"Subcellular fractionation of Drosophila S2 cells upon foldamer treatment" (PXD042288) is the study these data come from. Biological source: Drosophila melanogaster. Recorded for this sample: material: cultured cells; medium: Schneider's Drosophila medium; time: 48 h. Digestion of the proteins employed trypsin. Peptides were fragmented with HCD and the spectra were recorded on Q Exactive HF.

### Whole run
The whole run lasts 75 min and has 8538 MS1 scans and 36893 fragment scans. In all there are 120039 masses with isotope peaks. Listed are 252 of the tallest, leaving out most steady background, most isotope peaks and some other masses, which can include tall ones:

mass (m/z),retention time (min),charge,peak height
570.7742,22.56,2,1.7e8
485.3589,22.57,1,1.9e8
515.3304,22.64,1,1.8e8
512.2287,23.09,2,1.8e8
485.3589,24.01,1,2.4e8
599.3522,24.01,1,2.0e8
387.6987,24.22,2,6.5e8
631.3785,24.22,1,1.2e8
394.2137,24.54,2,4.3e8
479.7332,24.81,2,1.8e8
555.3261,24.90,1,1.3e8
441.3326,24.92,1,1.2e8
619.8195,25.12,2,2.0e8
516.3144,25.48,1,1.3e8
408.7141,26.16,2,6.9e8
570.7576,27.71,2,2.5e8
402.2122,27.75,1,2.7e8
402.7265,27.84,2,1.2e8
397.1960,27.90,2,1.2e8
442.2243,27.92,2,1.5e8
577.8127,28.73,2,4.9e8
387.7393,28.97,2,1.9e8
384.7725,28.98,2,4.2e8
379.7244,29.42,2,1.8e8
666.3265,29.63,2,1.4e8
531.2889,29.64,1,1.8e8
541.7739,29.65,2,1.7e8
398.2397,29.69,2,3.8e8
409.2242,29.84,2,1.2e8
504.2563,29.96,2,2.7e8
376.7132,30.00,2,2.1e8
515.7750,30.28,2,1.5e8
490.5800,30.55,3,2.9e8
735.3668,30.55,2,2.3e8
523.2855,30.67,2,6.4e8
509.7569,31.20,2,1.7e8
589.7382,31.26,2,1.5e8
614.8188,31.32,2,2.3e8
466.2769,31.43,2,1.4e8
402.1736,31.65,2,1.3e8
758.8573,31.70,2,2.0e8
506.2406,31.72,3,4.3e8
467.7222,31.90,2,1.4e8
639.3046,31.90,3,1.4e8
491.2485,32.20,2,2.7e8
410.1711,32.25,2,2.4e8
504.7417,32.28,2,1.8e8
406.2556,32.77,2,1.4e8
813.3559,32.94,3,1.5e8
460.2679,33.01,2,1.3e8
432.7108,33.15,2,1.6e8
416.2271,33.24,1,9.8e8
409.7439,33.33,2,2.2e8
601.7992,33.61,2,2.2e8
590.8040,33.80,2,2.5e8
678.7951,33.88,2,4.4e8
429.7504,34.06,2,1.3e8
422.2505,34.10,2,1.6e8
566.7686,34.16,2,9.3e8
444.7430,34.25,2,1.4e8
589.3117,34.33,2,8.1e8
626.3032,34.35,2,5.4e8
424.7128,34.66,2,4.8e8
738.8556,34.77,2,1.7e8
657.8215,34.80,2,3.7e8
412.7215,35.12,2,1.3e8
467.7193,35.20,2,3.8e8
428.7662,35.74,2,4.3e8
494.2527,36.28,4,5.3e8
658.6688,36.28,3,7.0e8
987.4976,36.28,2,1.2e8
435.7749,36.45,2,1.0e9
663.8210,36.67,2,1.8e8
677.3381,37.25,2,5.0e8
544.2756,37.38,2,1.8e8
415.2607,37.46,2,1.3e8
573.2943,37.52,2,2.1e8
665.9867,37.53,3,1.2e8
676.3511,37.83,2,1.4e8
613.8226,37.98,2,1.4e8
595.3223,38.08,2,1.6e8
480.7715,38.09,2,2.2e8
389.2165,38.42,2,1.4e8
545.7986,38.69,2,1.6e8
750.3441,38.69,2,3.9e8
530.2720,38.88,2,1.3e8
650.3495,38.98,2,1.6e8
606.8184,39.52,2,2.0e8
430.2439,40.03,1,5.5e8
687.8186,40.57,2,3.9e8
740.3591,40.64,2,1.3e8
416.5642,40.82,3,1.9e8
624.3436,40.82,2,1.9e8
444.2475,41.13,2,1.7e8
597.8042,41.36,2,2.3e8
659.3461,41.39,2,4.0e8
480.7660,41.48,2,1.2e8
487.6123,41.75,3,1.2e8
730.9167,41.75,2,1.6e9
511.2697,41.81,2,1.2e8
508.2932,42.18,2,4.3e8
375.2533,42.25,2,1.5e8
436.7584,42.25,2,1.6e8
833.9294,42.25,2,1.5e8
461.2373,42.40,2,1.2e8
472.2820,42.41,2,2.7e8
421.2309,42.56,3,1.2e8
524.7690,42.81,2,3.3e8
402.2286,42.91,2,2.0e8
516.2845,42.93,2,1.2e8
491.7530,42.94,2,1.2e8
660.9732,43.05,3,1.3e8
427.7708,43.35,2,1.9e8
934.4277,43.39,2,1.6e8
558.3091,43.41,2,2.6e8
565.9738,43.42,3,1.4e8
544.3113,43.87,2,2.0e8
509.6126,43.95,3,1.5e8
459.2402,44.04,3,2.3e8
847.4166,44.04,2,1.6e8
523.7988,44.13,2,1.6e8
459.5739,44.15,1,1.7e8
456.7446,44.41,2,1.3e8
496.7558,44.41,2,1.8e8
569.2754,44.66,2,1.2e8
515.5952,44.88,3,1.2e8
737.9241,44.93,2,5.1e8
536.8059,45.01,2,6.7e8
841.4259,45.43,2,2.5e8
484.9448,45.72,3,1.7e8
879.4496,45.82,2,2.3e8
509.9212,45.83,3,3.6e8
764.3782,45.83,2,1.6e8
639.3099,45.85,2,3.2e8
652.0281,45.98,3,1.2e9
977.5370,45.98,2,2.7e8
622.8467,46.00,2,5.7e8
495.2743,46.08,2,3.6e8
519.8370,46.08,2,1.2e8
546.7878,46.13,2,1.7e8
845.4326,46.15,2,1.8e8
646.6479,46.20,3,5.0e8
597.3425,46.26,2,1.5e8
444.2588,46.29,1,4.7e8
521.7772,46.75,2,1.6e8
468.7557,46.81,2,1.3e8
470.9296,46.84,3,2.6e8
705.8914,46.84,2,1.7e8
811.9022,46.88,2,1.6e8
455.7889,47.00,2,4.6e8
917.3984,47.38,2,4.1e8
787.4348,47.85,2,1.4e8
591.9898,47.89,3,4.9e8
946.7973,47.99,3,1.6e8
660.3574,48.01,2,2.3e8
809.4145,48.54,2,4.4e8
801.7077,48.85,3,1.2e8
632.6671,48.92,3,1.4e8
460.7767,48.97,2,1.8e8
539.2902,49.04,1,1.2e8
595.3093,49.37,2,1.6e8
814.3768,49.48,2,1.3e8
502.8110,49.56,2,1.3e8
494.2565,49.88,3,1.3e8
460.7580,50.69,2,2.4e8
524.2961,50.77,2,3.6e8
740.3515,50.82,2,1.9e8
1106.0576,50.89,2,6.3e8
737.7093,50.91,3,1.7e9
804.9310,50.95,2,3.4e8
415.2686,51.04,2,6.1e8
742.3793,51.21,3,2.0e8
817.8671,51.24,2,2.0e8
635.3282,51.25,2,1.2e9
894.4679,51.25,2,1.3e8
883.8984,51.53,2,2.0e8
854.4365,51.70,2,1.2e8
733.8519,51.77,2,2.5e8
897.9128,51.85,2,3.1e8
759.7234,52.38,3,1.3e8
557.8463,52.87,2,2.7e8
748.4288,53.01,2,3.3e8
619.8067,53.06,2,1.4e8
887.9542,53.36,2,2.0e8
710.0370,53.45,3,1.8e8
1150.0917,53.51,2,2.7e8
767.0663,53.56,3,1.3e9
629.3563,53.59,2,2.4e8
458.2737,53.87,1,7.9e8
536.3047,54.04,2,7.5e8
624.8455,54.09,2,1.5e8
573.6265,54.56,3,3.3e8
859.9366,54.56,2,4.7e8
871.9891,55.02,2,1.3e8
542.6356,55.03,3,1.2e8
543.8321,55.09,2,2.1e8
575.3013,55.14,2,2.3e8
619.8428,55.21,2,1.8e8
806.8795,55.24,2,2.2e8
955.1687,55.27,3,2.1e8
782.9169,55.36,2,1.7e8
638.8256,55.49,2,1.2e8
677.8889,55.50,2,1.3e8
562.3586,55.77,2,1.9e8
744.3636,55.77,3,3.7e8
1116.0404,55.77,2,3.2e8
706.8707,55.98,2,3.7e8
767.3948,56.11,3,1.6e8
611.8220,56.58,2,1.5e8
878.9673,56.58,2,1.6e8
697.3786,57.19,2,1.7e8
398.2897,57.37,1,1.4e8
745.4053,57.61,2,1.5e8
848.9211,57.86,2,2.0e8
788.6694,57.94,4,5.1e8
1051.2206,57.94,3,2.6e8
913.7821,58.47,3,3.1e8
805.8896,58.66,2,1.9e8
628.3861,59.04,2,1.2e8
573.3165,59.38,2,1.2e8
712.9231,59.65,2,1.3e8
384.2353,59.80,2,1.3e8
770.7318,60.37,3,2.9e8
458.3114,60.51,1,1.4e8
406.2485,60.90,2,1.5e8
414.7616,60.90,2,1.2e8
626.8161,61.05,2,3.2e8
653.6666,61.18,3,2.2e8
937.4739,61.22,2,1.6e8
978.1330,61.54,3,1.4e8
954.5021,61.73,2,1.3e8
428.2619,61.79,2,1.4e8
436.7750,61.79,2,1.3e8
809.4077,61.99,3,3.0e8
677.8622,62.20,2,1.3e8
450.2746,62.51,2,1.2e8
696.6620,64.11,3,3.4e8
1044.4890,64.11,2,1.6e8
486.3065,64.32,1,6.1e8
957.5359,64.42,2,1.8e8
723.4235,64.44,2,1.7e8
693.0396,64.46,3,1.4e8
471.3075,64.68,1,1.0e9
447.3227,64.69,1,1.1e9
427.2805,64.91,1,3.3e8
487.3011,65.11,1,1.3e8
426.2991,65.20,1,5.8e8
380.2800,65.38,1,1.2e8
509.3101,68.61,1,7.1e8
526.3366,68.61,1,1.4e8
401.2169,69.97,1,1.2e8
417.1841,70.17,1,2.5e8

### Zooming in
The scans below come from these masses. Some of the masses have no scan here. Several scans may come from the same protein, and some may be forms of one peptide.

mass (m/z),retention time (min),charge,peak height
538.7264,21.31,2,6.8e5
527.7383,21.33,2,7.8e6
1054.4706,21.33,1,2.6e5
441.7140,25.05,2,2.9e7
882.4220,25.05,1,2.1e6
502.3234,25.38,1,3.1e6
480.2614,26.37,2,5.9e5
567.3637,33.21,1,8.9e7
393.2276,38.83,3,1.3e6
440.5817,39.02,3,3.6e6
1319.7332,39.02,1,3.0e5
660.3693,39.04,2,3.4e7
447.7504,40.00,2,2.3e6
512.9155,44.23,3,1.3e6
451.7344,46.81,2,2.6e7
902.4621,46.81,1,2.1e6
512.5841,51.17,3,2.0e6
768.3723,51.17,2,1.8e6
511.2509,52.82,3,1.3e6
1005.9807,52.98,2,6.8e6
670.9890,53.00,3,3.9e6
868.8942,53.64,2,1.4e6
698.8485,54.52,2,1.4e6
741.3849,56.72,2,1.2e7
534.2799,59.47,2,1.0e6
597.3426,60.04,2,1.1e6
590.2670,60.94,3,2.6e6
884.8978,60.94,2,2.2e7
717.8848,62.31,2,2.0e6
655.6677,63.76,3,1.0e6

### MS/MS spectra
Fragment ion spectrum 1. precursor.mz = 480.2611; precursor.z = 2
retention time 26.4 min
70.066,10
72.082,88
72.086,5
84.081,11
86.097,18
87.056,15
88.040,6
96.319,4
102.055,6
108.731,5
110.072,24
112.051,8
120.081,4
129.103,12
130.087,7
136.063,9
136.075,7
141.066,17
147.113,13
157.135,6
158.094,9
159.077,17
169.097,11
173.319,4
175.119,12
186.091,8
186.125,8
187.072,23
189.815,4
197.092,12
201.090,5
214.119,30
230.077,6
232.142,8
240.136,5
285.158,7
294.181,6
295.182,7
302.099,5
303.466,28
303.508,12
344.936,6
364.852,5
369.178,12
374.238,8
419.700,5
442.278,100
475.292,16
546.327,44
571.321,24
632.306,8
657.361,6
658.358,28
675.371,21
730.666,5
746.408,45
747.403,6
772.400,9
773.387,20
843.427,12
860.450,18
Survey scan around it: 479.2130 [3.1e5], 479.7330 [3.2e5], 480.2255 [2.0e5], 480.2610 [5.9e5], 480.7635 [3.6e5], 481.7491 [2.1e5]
Fragment ions: 147.113 = y1 +K, 374.238 = y3 +NL, 475.292 = y4 +T, 546.327 = y5 +A, 675.371 = y6 +E, 746.408 = y7 +A, 860.450 = y8 +N, 214.119 = b2 +VN, 285.158 = b3 +A, 129.103 = y1-H2O, 130.087 = y1-NH3, 657.361 = y6-H2O, 843.427 = y8-NH3, 197.092 = b2-NH3, 186.125 = a2, 72.082 = immonium V, 84.081 = immonium K-NH3, 86.097 = immonium L/I, 87.056 = immonium N, 102.055 = immonium E
Putative peptide: VNAEATNLK
How sure: 99%
Apparently also in the isolation window: ADNSEPLGR (2+), giving 175.119 = y1, 187.072 = b2, 232.142 = y2, 442.278 = y4, 571.321 = y5, 658.358 = y6, 772.400 = y7

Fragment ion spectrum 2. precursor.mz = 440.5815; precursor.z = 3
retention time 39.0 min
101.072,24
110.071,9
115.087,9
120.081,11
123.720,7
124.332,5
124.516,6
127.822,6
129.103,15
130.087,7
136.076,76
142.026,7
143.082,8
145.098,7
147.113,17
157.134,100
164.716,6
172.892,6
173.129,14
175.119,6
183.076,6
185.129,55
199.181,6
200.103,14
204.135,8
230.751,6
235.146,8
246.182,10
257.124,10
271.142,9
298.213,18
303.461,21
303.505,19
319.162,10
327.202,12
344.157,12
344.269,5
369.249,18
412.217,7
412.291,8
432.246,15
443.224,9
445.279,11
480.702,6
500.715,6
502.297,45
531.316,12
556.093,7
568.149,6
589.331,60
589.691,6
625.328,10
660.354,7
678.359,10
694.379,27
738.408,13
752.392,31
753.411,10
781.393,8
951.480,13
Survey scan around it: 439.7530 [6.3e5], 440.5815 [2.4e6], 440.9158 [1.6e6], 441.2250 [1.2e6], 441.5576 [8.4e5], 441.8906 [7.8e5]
Fragment ions: 147.113 = y1 +K, 246.182 = y2 +V, 445.279 = y4 +AQ, 502.297 = y5 +G, 589.331 = y6 +S, 752.392 = y7 +Y, 951.480 = y9 +AQ, 185.129 = b2 +AL, 298.213 = b3 +I, 369.249 = b4 +A, 129.103 = y1-H2O, 130.087 = y1-NH3, 157.134 = a2, 115.087 = AA-CO internal, 143.082 = AA internal, 200.103 = AQ internal, 257.124 = GAQ internal, 271.142 = AAQ internal, 344.157 = SGAQ internal, 101.072 = immonium Q, 136.076 = immonium Y
Putative peptide: ALIAAQYSGAQVK
How sure: 99%

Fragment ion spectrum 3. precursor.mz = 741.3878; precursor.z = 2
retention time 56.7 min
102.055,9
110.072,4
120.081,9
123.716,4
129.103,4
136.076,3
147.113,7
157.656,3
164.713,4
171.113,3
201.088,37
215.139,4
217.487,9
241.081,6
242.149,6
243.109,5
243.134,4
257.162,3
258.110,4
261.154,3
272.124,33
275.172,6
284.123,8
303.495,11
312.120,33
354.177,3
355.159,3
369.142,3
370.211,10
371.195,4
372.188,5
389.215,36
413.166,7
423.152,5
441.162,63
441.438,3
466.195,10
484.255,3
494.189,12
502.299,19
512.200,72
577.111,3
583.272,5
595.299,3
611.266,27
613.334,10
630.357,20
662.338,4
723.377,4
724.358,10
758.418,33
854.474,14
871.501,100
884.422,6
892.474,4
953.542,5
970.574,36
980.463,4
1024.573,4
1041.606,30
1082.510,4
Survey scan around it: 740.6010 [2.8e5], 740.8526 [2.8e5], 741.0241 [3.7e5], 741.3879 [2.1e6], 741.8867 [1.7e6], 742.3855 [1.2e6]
Fragment ions: 147.113 = y1 +K, 275.172 = y2 +Q, 389.215 = y3 +N, 502.299 = y4 +L, 630.357 = y5 +Q, 758.418 = y6 +Q, 871.501 = y7 +L, 970.574 = y8 +V, 1041.606 = y9 +A, 241.081 = b2 +[-17.0265]-QE, 312.120 = b3 +A, 441.162 = b4 +E, 512.200 = b5 +A, 611.266 = b6 +V, 724.358 = b7 +L, 980.463 = b9 +QQ, 129.103 = y1-H2O, 257.162 = y2-H2O, 372.188 = y3-NH3, 613.334 = y5-NH3, 371.195 = y6-NH3^2, 854.474 = y7-NH3, 953.542 = y8-NH3, 1024.573 = y9-NH3, 423.152 = b4-H2O, 494.189 = b5-H2O, 284.123 = a3, 413.166 = a4, 583.272 = a6, 171.113 = AV internal, 201.088 = EA internal, 242.149 = LQ internal, 243.109 = NQ internal, 272.124 = AEA internal, 370.211 = LQQ internal, 484.255 = QQLN internal, 102.055 = immonium E
Putative peptide: [-17.0265]-QEAEAVLQQLNQK
How sure: 90%

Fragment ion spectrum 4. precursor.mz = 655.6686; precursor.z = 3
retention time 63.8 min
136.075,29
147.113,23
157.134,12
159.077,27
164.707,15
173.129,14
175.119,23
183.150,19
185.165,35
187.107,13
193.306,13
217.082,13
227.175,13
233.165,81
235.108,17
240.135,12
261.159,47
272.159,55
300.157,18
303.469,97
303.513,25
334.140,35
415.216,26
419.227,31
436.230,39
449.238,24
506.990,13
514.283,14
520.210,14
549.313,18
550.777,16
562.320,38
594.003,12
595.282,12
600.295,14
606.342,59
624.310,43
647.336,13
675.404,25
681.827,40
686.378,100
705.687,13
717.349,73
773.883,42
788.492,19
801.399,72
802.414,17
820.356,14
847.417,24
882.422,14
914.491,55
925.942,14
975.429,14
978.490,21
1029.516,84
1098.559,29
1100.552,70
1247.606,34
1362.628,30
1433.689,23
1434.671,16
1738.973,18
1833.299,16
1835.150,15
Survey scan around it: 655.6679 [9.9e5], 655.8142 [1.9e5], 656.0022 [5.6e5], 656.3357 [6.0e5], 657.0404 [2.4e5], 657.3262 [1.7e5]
Fragment ions: 175.119 = y1 +R, 436.230 = y3 +NF, 549.313 = y4 +I, 686.378 = y5 +H, 801.399 = y6 +D, 914.491 = y7 +L, 1029.516 = y8 +D, 1100.552 = y9 +A, 550.777 = y9^2, 1247.606 = y10 +F, 624.310 = y10^2, 1362.628 = y11 +D, 681.827 = y11^2, 1433.689 = y12 +A, 717.349 = y12^2, 773.883 = y13^2 +L, 847.417 = y14^2 +F, 159.077 = b2 +SA, 272.159 = b3 +I, 419.227 = b4 +F, 449.238 = y7-NH3^2, 233.165 = IF-CO internal, 261.159 = IF internal, 300.157 = LAD internal, 334.140 = ADF internal
Putative peptide: SAIFLADFADLDHINFR
How sure: 99%

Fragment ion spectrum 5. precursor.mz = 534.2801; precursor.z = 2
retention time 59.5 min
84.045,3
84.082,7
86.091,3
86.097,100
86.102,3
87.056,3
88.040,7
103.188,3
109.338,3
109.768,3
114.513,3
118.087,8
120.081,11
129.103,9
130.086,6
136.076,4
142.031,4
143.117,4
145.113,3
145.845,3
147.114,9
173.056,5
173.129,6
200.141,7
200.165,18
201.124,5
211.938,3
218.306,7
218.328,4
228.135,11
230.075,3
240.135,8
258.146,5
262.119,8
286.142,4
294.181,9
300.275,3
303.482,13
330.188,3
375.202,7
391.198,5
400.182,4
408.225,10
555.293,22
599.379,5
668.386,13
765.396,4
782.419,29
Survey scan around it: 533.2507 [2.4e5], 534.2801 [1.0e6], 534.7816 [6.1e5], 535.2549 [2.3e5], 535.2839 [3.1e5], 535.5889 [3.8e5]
Fragment ions: 147.114 = y1 +K, 294.181 = y2 +F, 408.225 = y3 +N, 555.293 = y4 +F, 668.386 = y5 +I, 782.419 = y6 +N, 173.056 = b2 +DG, 286.142 = b3 +I, 400.182 = b4 +N, 129.103 = y1-H2O, 130.086 = y1-NH3, 391.198 = y3-NH3, 765.396 = y6-NH3, 88.040 = a1, 258.146 = a3, 200.141 = IN-CO internal, 228.135 = IN internal, 262.119 = FN internal, 375.202 = NIF internal, 84.082 = immonium K-NH3, 86.097 = immonium L/I, 87.056 = immonium N, 120.081 = immonium F
Putative peptide: DGINIFNFK
How sure: 99%

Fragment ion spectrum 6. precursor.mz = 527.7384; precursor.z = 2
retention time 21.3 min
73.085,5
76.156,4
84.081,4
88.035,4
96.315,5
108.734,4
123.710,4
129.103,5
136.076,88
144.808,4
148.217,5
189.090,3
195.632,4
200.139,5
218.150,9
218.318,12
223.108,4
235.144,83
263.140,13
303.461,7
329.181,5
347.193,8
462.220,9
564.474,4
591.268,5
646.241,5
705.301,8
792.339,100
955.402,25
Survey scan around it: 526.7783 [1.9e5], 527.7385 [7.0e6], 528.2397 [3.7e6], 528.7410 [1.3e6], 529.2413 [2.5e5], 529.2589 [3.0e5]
Fragment ions: 218.150 = y2 +AK, 347.193 = y3 +E, 462.220 = y4 +D, 591.268 = y5 +E, 705.301 = y6 +N, 792.339 = y7 +S, 955.402 = y8 +Y, 263.140 = b2 +VY, 129.103 = y1-H2O, 200.139 = y2-H2O, 329.181 = y3-H2O, 235.144 = a2, 84.081 = immonium K-NH3, 136.076 = immonium Y
Putative peptide: VYSNEDEAK
How sure: 99%

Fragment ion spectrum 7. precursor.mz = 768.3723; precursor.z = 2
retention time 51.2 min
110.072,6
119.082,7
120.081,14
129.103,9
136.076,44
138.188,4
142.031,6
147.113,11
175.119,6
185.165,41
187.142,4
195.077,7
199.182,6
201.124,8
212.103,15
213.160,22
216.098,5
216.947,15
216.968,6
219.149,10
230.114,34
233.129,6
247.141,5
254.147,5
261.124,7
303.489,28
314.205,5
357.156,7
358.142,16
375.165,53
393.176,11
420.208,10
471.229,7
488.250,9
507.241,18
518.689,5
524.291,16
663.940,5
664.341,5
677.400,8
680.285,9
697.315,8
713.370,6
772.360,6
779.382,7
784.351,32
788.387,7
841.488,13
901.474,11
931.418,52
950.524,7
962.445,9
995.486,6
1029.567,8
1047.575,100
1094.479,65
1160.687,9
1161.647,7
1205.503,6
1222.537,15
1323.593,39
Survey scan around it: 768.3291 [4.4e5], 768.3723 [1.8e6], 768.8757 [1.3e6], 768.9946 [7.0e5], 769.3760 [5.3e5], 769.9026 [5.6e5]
Fragment ions: 147.113 = y1 +K, 420.208 = y4 +GTD, 507.241 = y5 +S, 697.315 = y6 +W[+3.9949], 784.351 = y7 +S, 931.418 = y8 +F, 1094.479 = y9 +Y, 1222.537 = y10 +Q, 1323.593 = y11 +T, 213.160 = b2 +LV, 314.205 = b3 +T, 129.103 = y1-H2O, 680.285 = y6-NH3, 1205.503 = y10-NH3, 185.165 = a2, 201.124 = VT internal, 212.103 = TQ-H2O internal, 230.114 = TQ internal, 375.165 = TQY-H2O internal, 393.176 = TQY internal, 120.081 = immonium F, 136.076 = immonium Y
Putative peptide: LVTQYFSW[+3.9949]SGTDK
How sure: 90%

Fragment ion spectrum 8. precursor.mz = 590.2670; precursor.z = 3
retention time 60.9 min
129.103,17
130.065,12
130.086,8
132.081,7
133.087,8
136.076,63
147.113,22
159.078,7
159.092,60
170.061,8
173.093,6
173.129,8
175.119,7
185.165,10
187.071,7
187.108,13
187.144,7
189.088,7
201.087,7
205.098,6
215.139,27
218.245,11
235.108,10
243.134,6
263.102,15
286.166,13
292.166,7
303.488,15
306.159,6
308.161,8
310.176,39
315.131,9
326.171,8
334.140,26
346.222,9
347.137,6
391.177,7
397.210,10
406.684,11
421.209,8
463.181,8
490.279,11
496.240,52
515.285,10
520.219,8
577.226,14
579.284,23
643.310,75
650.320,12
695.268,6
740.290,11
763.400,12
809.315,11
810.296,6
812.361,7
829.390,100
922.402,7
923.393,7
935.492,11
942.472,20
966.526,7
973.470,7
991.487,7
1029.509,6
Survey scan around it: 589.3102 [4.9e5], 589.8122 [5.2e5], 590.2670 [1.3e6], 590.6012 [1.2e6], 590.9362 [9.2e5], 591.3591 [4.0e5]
Fragment ions: 147.113 = y1 +K, 310.176 = y2 +Y, 496.240 = y4 +GE, 643.310 = y5 +F, 829.390 = y6 +W, 942.472 = y7 +I, 1029.509 = y8 +S, 263.102 = b2 +FD, 334.140 = b3 +A, 463.181 = b4 +E, 577.226 = b5 +N, 740.290 = b6 +Y, 129.103 = y1-H2O, 130.086 = y1-NH3, 292.166 = y2-H2O, 421.209 = y3-H2O, 812.361 = y6-NH3, 406.684 = y6-NH3^2, 809.315 = b7-H2O, 810.296 = b7-NH3, 922.402 = b8-H2O, 235.108 = a2, 159.078 = DA-CO internal, 173.093 = AE-CO internal, 187.071 = DA internal, 201.087 = AE internal, 205.098 = FG internal, 315.131 = AEN internal, 391.177 = WFG internal, 520.219 = WFGE internal, 136.076 = immonium Y, 159.092 = immonium W
Putative peptide: FDAENYSIWFGEYK
How sure: 99%

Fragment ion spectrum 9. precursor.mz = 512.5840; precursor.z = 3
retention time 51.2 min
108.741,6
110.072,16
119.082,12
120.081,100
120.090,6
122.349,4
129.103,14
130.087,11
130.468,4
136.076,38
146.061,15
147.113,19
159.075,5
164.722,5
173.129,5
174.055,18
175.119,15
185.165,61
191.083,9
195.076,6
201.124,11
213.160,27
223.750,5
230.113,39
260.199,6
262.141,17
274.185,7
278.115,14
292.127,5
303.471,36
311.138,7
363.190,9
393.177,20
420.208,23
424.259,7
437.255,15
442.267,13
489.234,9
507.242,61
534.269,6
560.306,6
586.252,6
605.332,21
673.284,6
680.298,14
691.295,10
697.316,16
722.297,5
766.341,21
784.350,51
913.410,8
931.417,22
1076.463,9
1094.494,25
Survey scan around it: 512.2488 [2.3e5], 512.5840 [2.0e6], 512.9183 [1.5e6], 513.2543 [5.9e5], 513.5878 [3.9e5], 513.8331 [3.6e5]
The same neutral mass as scan 7, in a different charge state and at about the same time. The peaks in common include that scan's b2, y1, y4, y5, y6, y7 and y8.
Fragment ions: 147.113 = y1 +K, 262.141 = y2 +D, 363.190 = y3 +T, 420.208 = y4 +G, 507.242 = y5 +S, 697.316 = y6 +W[+3.9949], 784.350 = y7 +S, 931.417 = y8 +F, 213.160 = b2 +LV, 442.267 = b4 +TQ, 605.332 = b5 +Y, 129.103 = y1-H2O, 130.087 = y1-NH3, 489.234 = y5-H2O, 766.341 = y7-H2O, 913.410 = y8-H2O, 1076.463 = y9-H2O, 424.259 = b4-H2O, 185.165 = a2, 159.075 = GT internal, 173.129 = VT-CO internal, 201.124 = VT internal, 230.113 = TQ internal, 278.115 = SW[+3.9949] internal, 311.138 = YF internal, 393.177 = TQY internal, 120.081 = immonium F, 136.076 = immonium Y
Putative peptide: LVTQYFSW[+3.9949]SGTDK
How sure: 90%

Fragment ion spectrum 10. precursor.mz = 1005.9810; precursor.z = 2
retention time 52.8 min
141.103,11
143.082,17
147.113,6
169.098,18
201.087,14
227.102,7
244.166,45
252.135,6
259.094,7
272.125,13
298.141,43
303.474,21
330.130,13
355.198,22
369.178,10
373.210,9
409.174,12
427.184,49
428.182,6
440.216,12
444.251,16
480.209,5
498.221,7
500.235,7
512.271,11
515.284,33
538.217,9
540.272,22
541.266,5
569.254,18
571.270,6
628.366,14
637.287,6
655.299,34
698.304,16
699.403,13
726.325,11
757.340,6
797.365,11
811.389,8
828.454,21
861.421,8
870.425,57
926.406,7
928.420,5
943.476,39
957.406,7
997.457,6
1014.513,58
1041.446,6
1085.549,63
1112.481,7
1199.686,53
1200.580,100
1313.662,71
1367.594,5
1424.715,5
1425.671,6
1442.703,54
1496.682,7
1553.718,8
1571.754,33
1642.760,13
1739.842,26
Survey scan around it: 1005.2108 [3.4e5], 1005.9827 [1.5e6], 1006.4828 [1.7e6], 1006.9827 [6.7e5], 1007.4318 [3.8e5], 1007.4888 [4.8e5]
Fragment ions: 147.113 = y1 +K, 244.166 = y2 +P, 373.210 = y3 +E, 444.251 = y4 +A, 515.284 = y5 +A, 628.366 = y6 +L, 699.403 = y7 +A, 828.454 = y8 +E, 943.476 = y9 +D, 1014.513 = y10 +A, 1085.549 = y11 +A, 1200.580 = y12 +D, 1313.662 = y13 +L, 1442.703 = y14 +E, 1571.754 = y15 +E, 1739.842 = y17 +PA, 870.425 = y17^2, 143.082 = b2 +AA, 272.125 = b3 +E, 369.178 = b4 +P, 440.216 = b5 +A, 569.254 = b6 +E, 698.304 = b7 +E, 811.389 = b8 +L, 926.406 = b9 +D, 997.457 = b10 +A, 1496.682 = b15, 355.198 = y3-H2O, 1425.671 = y14-NH3, 861.421 = y17-H2O^2, 541.266 = a6, 141.103 = PA-CO internal, 169.098 = PA internal, 201.087 = AE internal, 227.102 = EP internal, 259.094 = EE internal, 298.141 = AEP internal, 330.130 = AEE internal, 427.184 = EPAE internal, 540.272 = PAEEL internal, 655.299 = PAEELD internal
Putative peptide: AAEPAEELDAADEALAAEPK
How sure: 99%

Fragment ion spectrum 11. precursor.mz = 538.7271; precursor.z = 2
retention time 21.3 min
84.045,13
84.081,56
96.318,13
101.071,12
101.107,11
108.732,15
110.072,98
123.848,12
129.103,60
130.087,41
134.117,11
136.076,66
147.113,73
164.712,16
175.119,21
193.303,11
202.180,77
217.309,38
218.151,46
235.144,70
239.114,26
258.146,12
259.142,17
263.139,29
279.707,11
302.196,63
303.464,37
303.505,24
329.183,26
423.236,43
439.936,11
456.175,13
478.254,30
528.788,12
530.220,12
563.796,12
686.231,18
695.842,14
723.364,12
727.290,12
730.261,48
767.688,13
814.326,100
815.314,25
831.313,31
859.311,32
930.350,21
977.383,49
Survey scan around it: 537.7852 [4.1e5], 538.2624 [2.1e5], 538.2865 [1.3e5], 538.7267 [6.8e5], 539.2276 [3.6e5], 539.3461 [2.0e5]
Compared with scan 6, this peptide measures about 21.98 Da heavier. Shared peaks include scan 6's b2 and y2. Moved by the same mass: that scan's y6 to 727.290, y7 to 814.326, y8 to 977.383.
Fragment ions: 147.113 = y1 +K, 218.151 = y2 +A, 727.290 = y6, 814.326 = y7 +S, 977.383 = y8 +Y, 263.139 = b2 +VY, 730.261 = b6, 859.311 = b7 +E, 930.350 = b8 +A, 129.103 = y1-H2O, 130.087 = y1-NH3, 329.183 = y3-H2O, 235.144 = a2, 831.313 = a7, 530.220 = p-NH3^2, 84.045 = immonium E-H2O, 84.081 = immonium K-NH3, 101.107 = immonium K, 136.076 = immonium Y
Putative peptide: VYSNEDEAK plus a sodium ion in place of a proton (+21.982 Da), site not determined
How sure: 90%

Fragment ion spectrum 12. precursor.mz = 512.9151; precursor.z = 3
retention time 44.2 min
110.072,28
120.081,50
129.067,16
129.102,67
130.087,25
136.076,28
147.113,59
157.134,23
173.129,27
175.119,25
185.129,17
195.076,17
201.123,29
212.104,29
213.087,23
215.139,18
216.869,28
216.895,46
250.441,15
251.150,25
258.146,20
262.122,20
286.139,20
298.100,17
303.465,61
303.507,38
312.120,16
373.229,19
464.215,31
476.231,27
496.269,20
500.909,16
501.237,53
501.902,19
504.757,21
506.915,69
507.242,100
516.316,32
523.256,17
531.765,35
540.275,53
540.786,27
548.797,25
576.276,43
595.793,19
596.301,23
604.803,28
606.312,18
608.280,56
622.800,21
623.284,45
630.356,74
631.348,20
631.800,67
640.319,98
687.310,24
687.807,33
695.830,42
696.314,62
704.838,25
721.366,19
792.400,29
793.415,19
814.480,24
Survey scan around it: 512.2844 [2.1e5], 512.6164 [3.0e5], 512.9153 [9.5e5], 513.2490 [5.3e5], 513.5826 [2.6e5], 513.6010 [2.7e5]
Fragment ions: no assignments
Putative peptide: unassigned

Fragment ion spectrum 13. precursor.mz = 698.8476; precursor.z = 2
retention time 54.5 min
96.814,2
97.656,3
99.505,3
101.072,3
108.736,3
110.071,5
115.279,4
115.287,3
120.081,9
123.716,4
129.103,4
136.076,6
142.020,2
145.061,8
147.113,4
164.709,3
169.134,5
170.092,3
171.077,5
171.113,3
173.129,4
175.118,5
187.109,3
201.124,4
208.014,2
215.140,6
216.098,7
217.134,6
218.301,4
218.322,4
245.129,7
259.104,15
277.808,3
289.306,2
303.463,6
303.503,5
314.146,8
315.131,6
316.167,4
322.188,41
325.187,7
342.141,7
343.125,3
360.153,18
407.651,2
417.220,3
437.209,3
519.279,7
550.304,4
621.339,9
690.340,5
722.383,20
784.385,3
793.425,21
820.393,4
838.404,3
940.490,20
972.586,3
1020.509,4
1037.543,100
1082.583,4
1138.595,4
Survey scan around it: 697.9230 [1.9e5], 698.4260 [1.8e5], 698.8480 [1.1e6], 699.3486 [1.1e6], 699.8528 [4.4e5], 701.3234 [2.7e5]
Fragment ions: 175.118 = y1 +R, 322.188 = y2 +F, 437.209 = y3 +D, 550.304 = y4 +L, 621.339 = y5 +A, 722.383 = y6 +T, 793.425 = y7 +A, 940.490 = y8 +F, 1037.543 = y9 +P, 519.279 = y9^2, 1138.595 = y10 +T, 145.061 = b2 +SG, 259.104 = b3 +N, 360.153 = b4 +T, 1020.509 = y9-NH3, 342.141 = b4-H2O, 343.125 = b4-NH3, 690.340 = p-NH3^2, 216.098 = NT internal, 217.134 = PF-CO internal, 245.129 = PF internal, 316.167 = PFA internal, 120.081 = immonium F
Putative peptide: SGNTPFATALDFR
How sure: 99%

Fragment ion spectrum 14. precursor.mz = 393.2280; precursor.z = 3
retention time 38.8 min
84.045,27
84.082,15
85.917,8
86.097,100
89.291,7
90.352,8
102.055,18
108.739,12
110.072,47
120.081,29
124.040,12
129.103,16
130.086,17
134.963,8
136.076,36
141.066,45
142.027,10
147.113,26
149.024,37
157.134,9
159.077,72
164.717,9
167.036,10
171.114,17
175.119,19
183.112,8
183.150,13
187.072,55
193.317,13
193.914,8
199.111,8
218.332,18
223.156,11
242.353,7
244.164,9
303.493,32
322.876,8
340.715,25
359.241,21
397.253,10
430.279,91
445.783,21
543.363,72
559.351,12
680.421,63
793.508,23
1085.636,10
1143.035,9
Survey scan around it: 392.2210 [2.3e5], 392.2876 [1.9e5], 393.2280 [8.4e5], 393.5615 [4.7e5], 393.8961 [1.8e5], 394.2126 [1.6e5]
Fragment ions: 175.119 = y1 +R, 359.241 = y3 +IA, 430.279 = y4 +A, 543.363 = y5 +I, 680.421 = y6 +H, 340.715 = y6^2, 793.508 = y7 +L, 397.253 = y7^2, 445.783 = y8^2 +P, 187.072 = b2 +GE, 159.077 = a2, 84.045 = immonium E-H2O, 86.097 = immonium L/I, 102.055 = immonium E, 110.072 = immonium H
Putative peptide: GETPLHIAIAR
How sure: 99%

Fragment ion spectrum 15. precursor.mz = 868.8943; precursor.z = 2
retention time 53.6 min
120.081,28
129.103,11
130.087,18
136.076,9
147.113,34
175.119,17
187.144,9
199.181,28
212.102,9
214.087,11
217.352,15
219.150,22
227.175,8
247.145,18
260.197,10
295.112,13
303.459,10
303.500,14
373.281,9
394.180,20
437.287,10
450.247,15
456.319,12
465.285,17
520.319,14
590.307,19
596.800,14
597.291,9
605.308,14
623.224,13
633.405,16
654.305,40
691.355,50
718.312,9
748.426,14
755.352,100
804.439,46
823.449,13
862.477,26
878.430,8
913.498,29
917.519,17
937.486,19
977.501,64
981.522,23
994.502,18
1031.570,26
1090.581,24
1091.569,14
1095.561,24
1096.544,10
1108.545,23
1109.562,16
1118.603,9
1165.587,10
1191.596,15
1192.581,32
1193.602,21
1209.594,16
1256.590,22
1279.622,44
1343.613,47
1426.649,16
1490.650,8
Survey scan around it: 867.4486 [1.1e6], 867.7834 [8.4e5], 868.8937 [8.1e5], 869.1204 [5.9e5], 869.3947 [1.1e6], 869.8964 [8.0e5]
Fragment ions: 175.119 = y1 +R, 450.247 = y3 +FQ, 654.305 = y5 +GM[+15.9949], 755.352 = y6 +T, 981.522 = y8 +LI, 1095.561 = y9 +N, 1256.590 = y10 +C[+58.0055], 1343.613 = y11 +S, 1490.650 = y12 +M[+15.9949], 247.145 = b2 +VF, 394.180 = b3 +M[+15.9949], 590.307 = y5-CH4SO, 691.355 = y6-CH4SO, 804.439 = y7-CH4SO, 917.519 = y8-CH4SO, 1031.570 = y9-CH4SO, 1192.581 = y10-CH4SO, 1279.622 = y11-CH4SO, 1426.649 = y12-CH4SO, 219.150 = a2, 120.081 = immonium F
Putative peptide: VFM[+15.9949]SC[+58.0055]NLITGM[+15.9949]FQR
How sure: 90%

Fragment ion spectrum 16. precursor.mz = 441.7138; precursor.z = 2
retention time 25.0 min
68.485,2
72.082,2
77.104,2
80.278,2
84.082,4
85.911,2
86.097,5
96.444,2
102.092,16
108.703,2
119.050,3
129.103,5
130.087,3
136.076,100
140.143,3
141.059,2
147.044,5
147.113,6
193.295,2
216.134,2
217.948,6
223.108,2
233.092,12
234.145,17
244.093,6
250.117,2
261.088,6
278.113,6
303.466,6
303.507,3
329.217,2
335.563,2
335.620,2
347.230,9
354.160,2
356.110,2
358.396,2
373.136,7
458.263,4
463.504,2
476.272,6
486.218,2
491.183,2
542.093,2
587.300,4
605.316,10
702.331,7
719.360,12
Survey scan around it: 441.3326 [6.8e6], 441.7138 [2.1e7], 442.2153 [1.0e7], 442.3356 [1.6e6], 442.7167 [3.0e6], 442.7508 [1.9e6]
Fragment ions: 147.113 = y1 +K, 234.145 = y2 +S, 347.230 = y3 +L, 476.272 = y4 +E, 605.316 = y5 +E, 719.360 = y6 +N, 278.113 = b2 +YN, 129.103 = y1-H2O, 130.087 = y1-NH3, 216.134 = y2-H2O, 329.217 = y3-H2O, 458.263 = y4-H2O, 587.300 = y5-H2O, 702.331 = y6-NH3, 261.088 = b2-NH3, 250.117 = a2, 244.093 = NE internal, 373.136 = NEE internal, 486.218 = NEEL internal, 84.082 = immonium K-NH3, 86.097 = immonium L/I, 136.076 = immonium Y
Putative peptide: YNEELSK
How sure: 99%

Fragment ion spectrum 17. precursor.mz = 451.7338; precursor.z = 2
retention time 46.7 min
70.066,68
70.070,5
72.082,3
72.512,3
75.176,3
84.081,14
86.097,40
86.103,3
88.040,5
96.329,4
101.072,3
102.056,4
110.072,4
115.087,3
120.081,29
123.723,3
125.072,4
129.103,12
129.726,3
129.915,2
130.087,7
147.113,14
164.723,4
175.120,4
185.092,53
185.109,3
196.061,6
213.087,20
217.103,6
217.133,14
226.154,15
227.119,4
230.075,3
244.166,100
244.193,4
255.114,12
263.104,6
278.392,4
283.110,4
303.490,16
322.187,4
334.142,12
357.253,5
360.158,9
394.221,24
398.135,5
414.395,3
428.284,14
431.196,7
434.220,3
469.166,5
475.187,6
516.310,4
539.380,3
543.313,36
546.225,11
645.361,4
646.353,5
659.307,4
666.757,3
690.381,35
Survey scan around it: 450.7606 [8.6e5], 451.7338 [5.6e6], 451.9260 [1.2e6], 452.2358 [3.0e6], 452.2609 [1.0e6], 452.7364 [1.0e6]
Fragment ions: 147.113 = y1 +K, 244.166 = y2 +P, 357.253 = y3 +L, 428.284 = y4 +A, 543.313 = y5 +D, 690.381 = y6 +F, 394.221 = y7^2 +P, 213.087 = b2 +DP, 360.158 = b3 +F, 475.187 = b4 +D, 546.225 = b5 +A, 659.307 = b6 +L, 129.103 = y1-H2O, 130.087 = y1-NH3, 226.154 = y2-H2O, 88.040 = a1, 185.092 = a2, 263.104 = FD internal, 334.142 = FDA internal, 431.196 = PFDA internal, 70.066 = immonium P, 84.081 = immonium K-NH3, 86.097 = immonium L/I, 120.081 = immonium F
Putative peptide: DPFDALPK
How sure: 99%

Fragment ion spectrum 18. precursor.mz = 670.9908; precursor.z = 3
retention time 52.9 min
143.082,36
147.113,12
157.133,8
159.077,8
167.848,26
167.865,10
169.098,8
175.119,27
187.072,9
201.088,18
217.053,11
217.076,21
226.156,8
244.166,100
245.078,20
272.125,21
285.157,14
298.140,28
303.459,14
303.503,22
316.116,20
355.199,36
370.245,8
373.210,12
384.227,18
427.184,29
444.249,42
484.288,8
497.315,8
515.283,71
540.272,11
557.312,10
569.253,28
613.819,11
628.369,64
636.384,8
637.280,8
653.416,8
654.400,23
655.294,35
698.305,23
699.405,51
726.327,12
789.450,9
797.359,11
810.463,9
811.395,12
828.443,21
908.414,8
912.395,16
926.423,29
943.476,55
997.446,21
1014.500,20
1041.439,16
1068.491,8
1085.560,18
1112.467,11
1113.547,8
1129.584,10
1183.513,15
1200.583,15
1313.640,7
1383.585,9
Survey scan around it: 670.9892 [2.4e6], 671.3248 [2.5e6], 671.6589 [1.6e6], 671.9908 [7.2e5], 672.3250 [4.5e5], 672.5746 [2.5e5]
The same neutral mass as scan 10, at another charge and at about the same time. Recurring here: that scan's y6, y7, y8, y9, y10, y11, y12 and y13.
Fragment ions: 147.113 = y1 +K, 244.166 = y2 +P, 373.210 = y3 +E, 444.249 = y4 +A, 515.283 = y5 +A, 628.369 = y6 +L, 699.405 = y7 +A, 828.443 = y8 +E, 943.476 = y9 +D, 1014.500 = y10 +A, 1085.560 = y11 +A, 1200.583 = y12 +D, 1313.640 = y13 +L, 143.082 = b2 +AA, 272.125 = b3 +E, 569.253 = b6 +PAE, 698.305 = b7 +E, 811.395 = b8 +L, 926.423 = b9 +D, 997.446 = b10 +A, 1068.491 = b11 +A, 1183.513 = b12 +D, 1383.585 = b14 +EA, 226.156 = y2-H2O, 355.199 = y3-H2O, 908.414 = b9-H2O, 159.077 = DA-CO internal, 169.098 = PA internal, 187.072 = DA internal, 201.088 = AE internal, 245.078 = DE internal, 298.140 = AEP internal, 316.116 = ADE internal, 427.184 = EPAE internal, 655.294 = PAEELD internal
Putative peptide: AAEPAEELDAADEALAAEPK
How sure: 99%

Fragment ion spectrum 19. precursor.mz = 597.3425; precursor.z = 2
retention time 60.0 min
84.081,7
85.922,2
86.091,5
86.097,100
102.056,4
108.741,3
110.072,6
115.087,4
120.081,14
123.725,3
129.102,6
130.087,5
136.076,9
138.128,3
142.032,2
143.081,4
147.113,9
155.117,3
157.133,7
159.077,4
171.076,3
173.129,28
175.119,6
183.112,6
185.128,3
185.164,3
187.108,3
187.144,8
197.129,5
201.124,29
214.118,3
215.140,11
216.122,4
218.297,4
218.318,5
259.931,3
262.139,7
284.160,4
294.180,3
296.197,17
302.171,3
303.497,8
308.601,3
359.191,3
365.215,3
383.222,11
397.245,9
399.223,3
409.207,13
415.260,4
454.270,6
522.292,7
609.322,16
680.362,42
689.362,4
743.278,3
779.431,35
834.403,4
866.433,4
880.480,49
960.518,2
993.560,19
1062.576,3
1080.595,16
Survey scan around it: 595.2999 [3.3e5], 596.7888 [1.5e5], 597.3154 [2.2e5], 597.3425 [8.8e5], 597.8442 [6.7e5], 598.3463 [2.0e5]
Fragment ions: 147.113 = y1 +K, 262.139 = y2 +D, 409.207 = y3 +F, 522.292 = y4 +L, 609.322 = y5 +S, 680.362 = y6 +A, 779.431 = y7 +V, 880.480 = y8 +T, 993.560 = y9 +L, 1080.595 = y10 +S, 201.124 = b2 +LS, 415.260 = b4 +LT, 129.102 = y1-H2O, 130.087 = y1-NH3, 1062.576 = y10-H2O, 183.112 = b2-H2O, 296.197 = b3-H2O, 397.245 = b4-H2O, 173.129 = a2, 159.077 = AS internal, 187.144 = LT-CO internal, 197.129 = LT-H2O internal, 215.140 = LT internal, 284.160 = SLT-H2O internal, 302.171 = SLT internal, 359.191 = TVAS internal, 84.081 = immonium K-NH3, 86.097 = immonium L/I, 120.081 = immonium F
Putative peptide: LSLTVASLFDK
How sure: 99%

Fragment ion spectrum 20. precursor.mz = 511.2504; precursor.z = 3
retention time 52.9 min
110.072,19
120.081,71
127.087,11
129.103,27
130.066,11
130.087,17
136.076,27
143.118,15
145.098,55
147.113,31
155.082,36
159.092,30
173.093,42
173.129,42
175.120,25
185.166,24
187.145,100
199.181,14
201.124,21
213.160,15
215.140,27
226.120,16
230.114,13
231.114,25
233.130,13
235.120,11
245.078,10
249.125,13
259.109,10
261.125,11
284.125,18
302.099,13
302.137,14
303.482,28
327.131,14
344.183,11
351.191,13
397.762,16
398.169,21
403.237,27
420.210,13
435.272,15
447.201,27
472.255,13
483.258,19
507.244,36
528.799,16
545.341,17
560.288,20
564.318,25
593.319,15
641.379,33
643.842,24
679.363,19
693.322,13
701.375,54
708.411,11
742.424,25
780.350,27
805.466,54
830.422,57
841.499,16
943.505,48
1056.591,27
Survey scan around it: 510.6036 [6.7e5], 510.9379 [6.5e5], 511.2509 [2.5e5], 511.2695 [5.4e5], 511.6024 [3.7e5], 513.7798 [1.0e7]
Compared with scan 7, this peptide measures about 4.00 Da lighter. The peaks in common include scan 7's b2, y1, y4 and y5. Shifted by that mass: that scan's y6 to 693.322, y7 to 780.350.
Fragment ions: 147.113 = y1 +K, 420.210 = y4 +GTD, 507.244 = y5 +S, 693.322 = y6 +W, 780.350 = y7 +S, 213.160 = b2 +LV, 129.103 = y1-H2O, 130.087 = y1-NH3, 173.093 = y3-H2O^2, 185.166 = a2, 398.169 = YFS internal, 120.081 = immonium F, 136.076 = immonium Y, 159.092 = immonium W
Putative peptide: LVTQYFSWSGTDK
How sure: 85%
Apparently also in the isolation window: ATATELLEHEFIR (3+), giving 175.120 = y1, 435.272 = y3, 564.318 = y4, 701.375 = y5, 830.422 = y6, 943.505 = y7, 1056.591 = y8

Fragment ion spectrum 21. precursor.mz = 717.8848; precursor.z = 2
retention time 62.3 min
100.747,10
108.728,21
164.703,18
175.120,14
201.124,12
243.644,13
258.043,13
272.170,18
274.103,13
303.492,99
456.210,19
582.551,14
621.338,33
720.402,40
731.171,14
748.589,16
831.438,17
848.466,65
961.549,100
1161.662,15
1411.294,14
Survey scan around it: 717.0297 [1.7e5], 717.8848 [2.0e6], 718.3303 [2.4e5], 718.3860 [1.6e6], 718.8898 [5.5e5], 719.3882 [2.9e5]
Fragment ions: 175.120 = y1 +R, 621.338 = y5, 720.402 = y6 +V, 848.466 = y7 +Q, 961.549 = y8 +L, 1161.662 = y10 +SL, 274.103 = b3 +TGD, 831.438 = y7-NH3, 456.210 = b5-H2O, 201.124 = SL internal
Putative peptide: TGDSLLQVFALDR
How sure: 99%

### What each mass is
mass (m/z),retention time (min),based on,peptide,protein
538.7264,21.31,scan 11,VYSNEDEAK with a sodium ion in place of a proton (+21.982 Da) (unlocalised),eEF1gamma
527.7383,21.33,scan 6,VYSNEDEAK,eEF1gamma
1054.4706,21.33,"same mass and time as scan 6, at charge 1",VYSNEDEAK,eEF1gamma
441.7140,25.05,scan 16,YNEELSK,eEF1gamma
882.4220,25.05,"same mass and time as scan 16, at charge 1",YNEELSK,eEF1gamma
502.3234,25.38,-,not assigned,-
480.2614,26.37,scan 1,VNAEATNLK,"Uncharacterized protein, isoform C (Q7PLP5)"
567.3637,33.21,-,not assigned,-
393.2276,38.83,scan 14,GETPLHIAIAR,"Uncharacterized protein, isoform C (Q7PLP5)"
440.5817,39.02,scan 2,ALIAAQYSGAQVK,eEF1gamma
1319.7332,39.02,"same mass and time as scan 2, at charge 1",ALIAAQYSGAQVK,eEF1gamma
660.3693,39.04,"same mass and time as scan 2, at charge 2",ALIAAQYSGAQVK,eEF1gamma
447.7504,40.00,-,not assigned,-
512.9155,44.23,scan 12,not assigned,-
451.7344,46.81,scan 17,DPFDALPK,eEF1gamma
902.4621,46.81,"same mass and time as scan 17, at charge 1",DPFDALPK,eEF1gamma
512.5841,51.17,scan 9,LVTQYFSW[+3.9949]SGTDK,eEF1gamma
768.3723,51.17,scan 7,LVTQYFSW[+3.9949]SGTDK,eEF1gamma
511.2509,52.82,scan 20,LVTQYFSWSGTDK,eEF1gamma
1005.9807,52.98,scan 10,AAEPAEELDAADEALAAEPK,eEF1gamma
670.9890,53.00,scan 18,AAEPAEELDAADEALAAEPK,eEF1gamma
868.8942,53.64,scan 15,VFM[+15.9949]SC[+58.0055]NLITGM[+15.9949]FQR,eEF1gamma
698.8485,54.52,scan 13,SGNTPFATALDFR,"Uncharacterized protein, isoform C (Q7PLP5)"
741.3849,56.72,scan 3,[-17.0265]-QEAEAVLQQLNQK,eEF1gamma
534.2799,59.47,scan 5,DGINIFNFK,"Uncharacterized protein, isoform C (Q7PLP5)"
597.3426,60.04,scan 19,LSLTVASLFDK,"Uncharacterized protein, isoform C (Q7PLP5)"
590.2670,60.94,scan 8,FDAENYSIWFGEYK,eEF1gamma
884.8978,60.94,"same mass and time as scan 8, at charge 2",FDAENYSIWFGEYK,eEF1gamma
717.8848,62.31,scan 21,TGDSLLQVFALDR,"Uncharacterized protein, isoform C (Q7PLP5)"
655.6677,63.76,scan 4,SAIFLADFADLDHINFR,"Uncharacterized protein, isoform C (Q7PLP5)"

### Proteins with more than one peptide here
- Scans 1, 4, 5, 13, 14, 19 and 21: 7 peptides of Uncharacterized protein, isoform C (BEST:GM10035, Q7PLP5). These scans cover residues 60-70, 365-375, 434-446, 452-468, 788-800, 949-957 and 1029-1037 of its 1124 residues.
- Scans 2, 3, 6, 7, 8, 9, 10, 11, 15, 16, 17, 18 and 20: 9 peptides of Elongation factor 1-gamma (eEF1gamma, Q9NJH0). These scans cover residues 18-30, 129-141, 252-271, 274-281, 292-300, 309-343 and 407-419 of its 431 residues.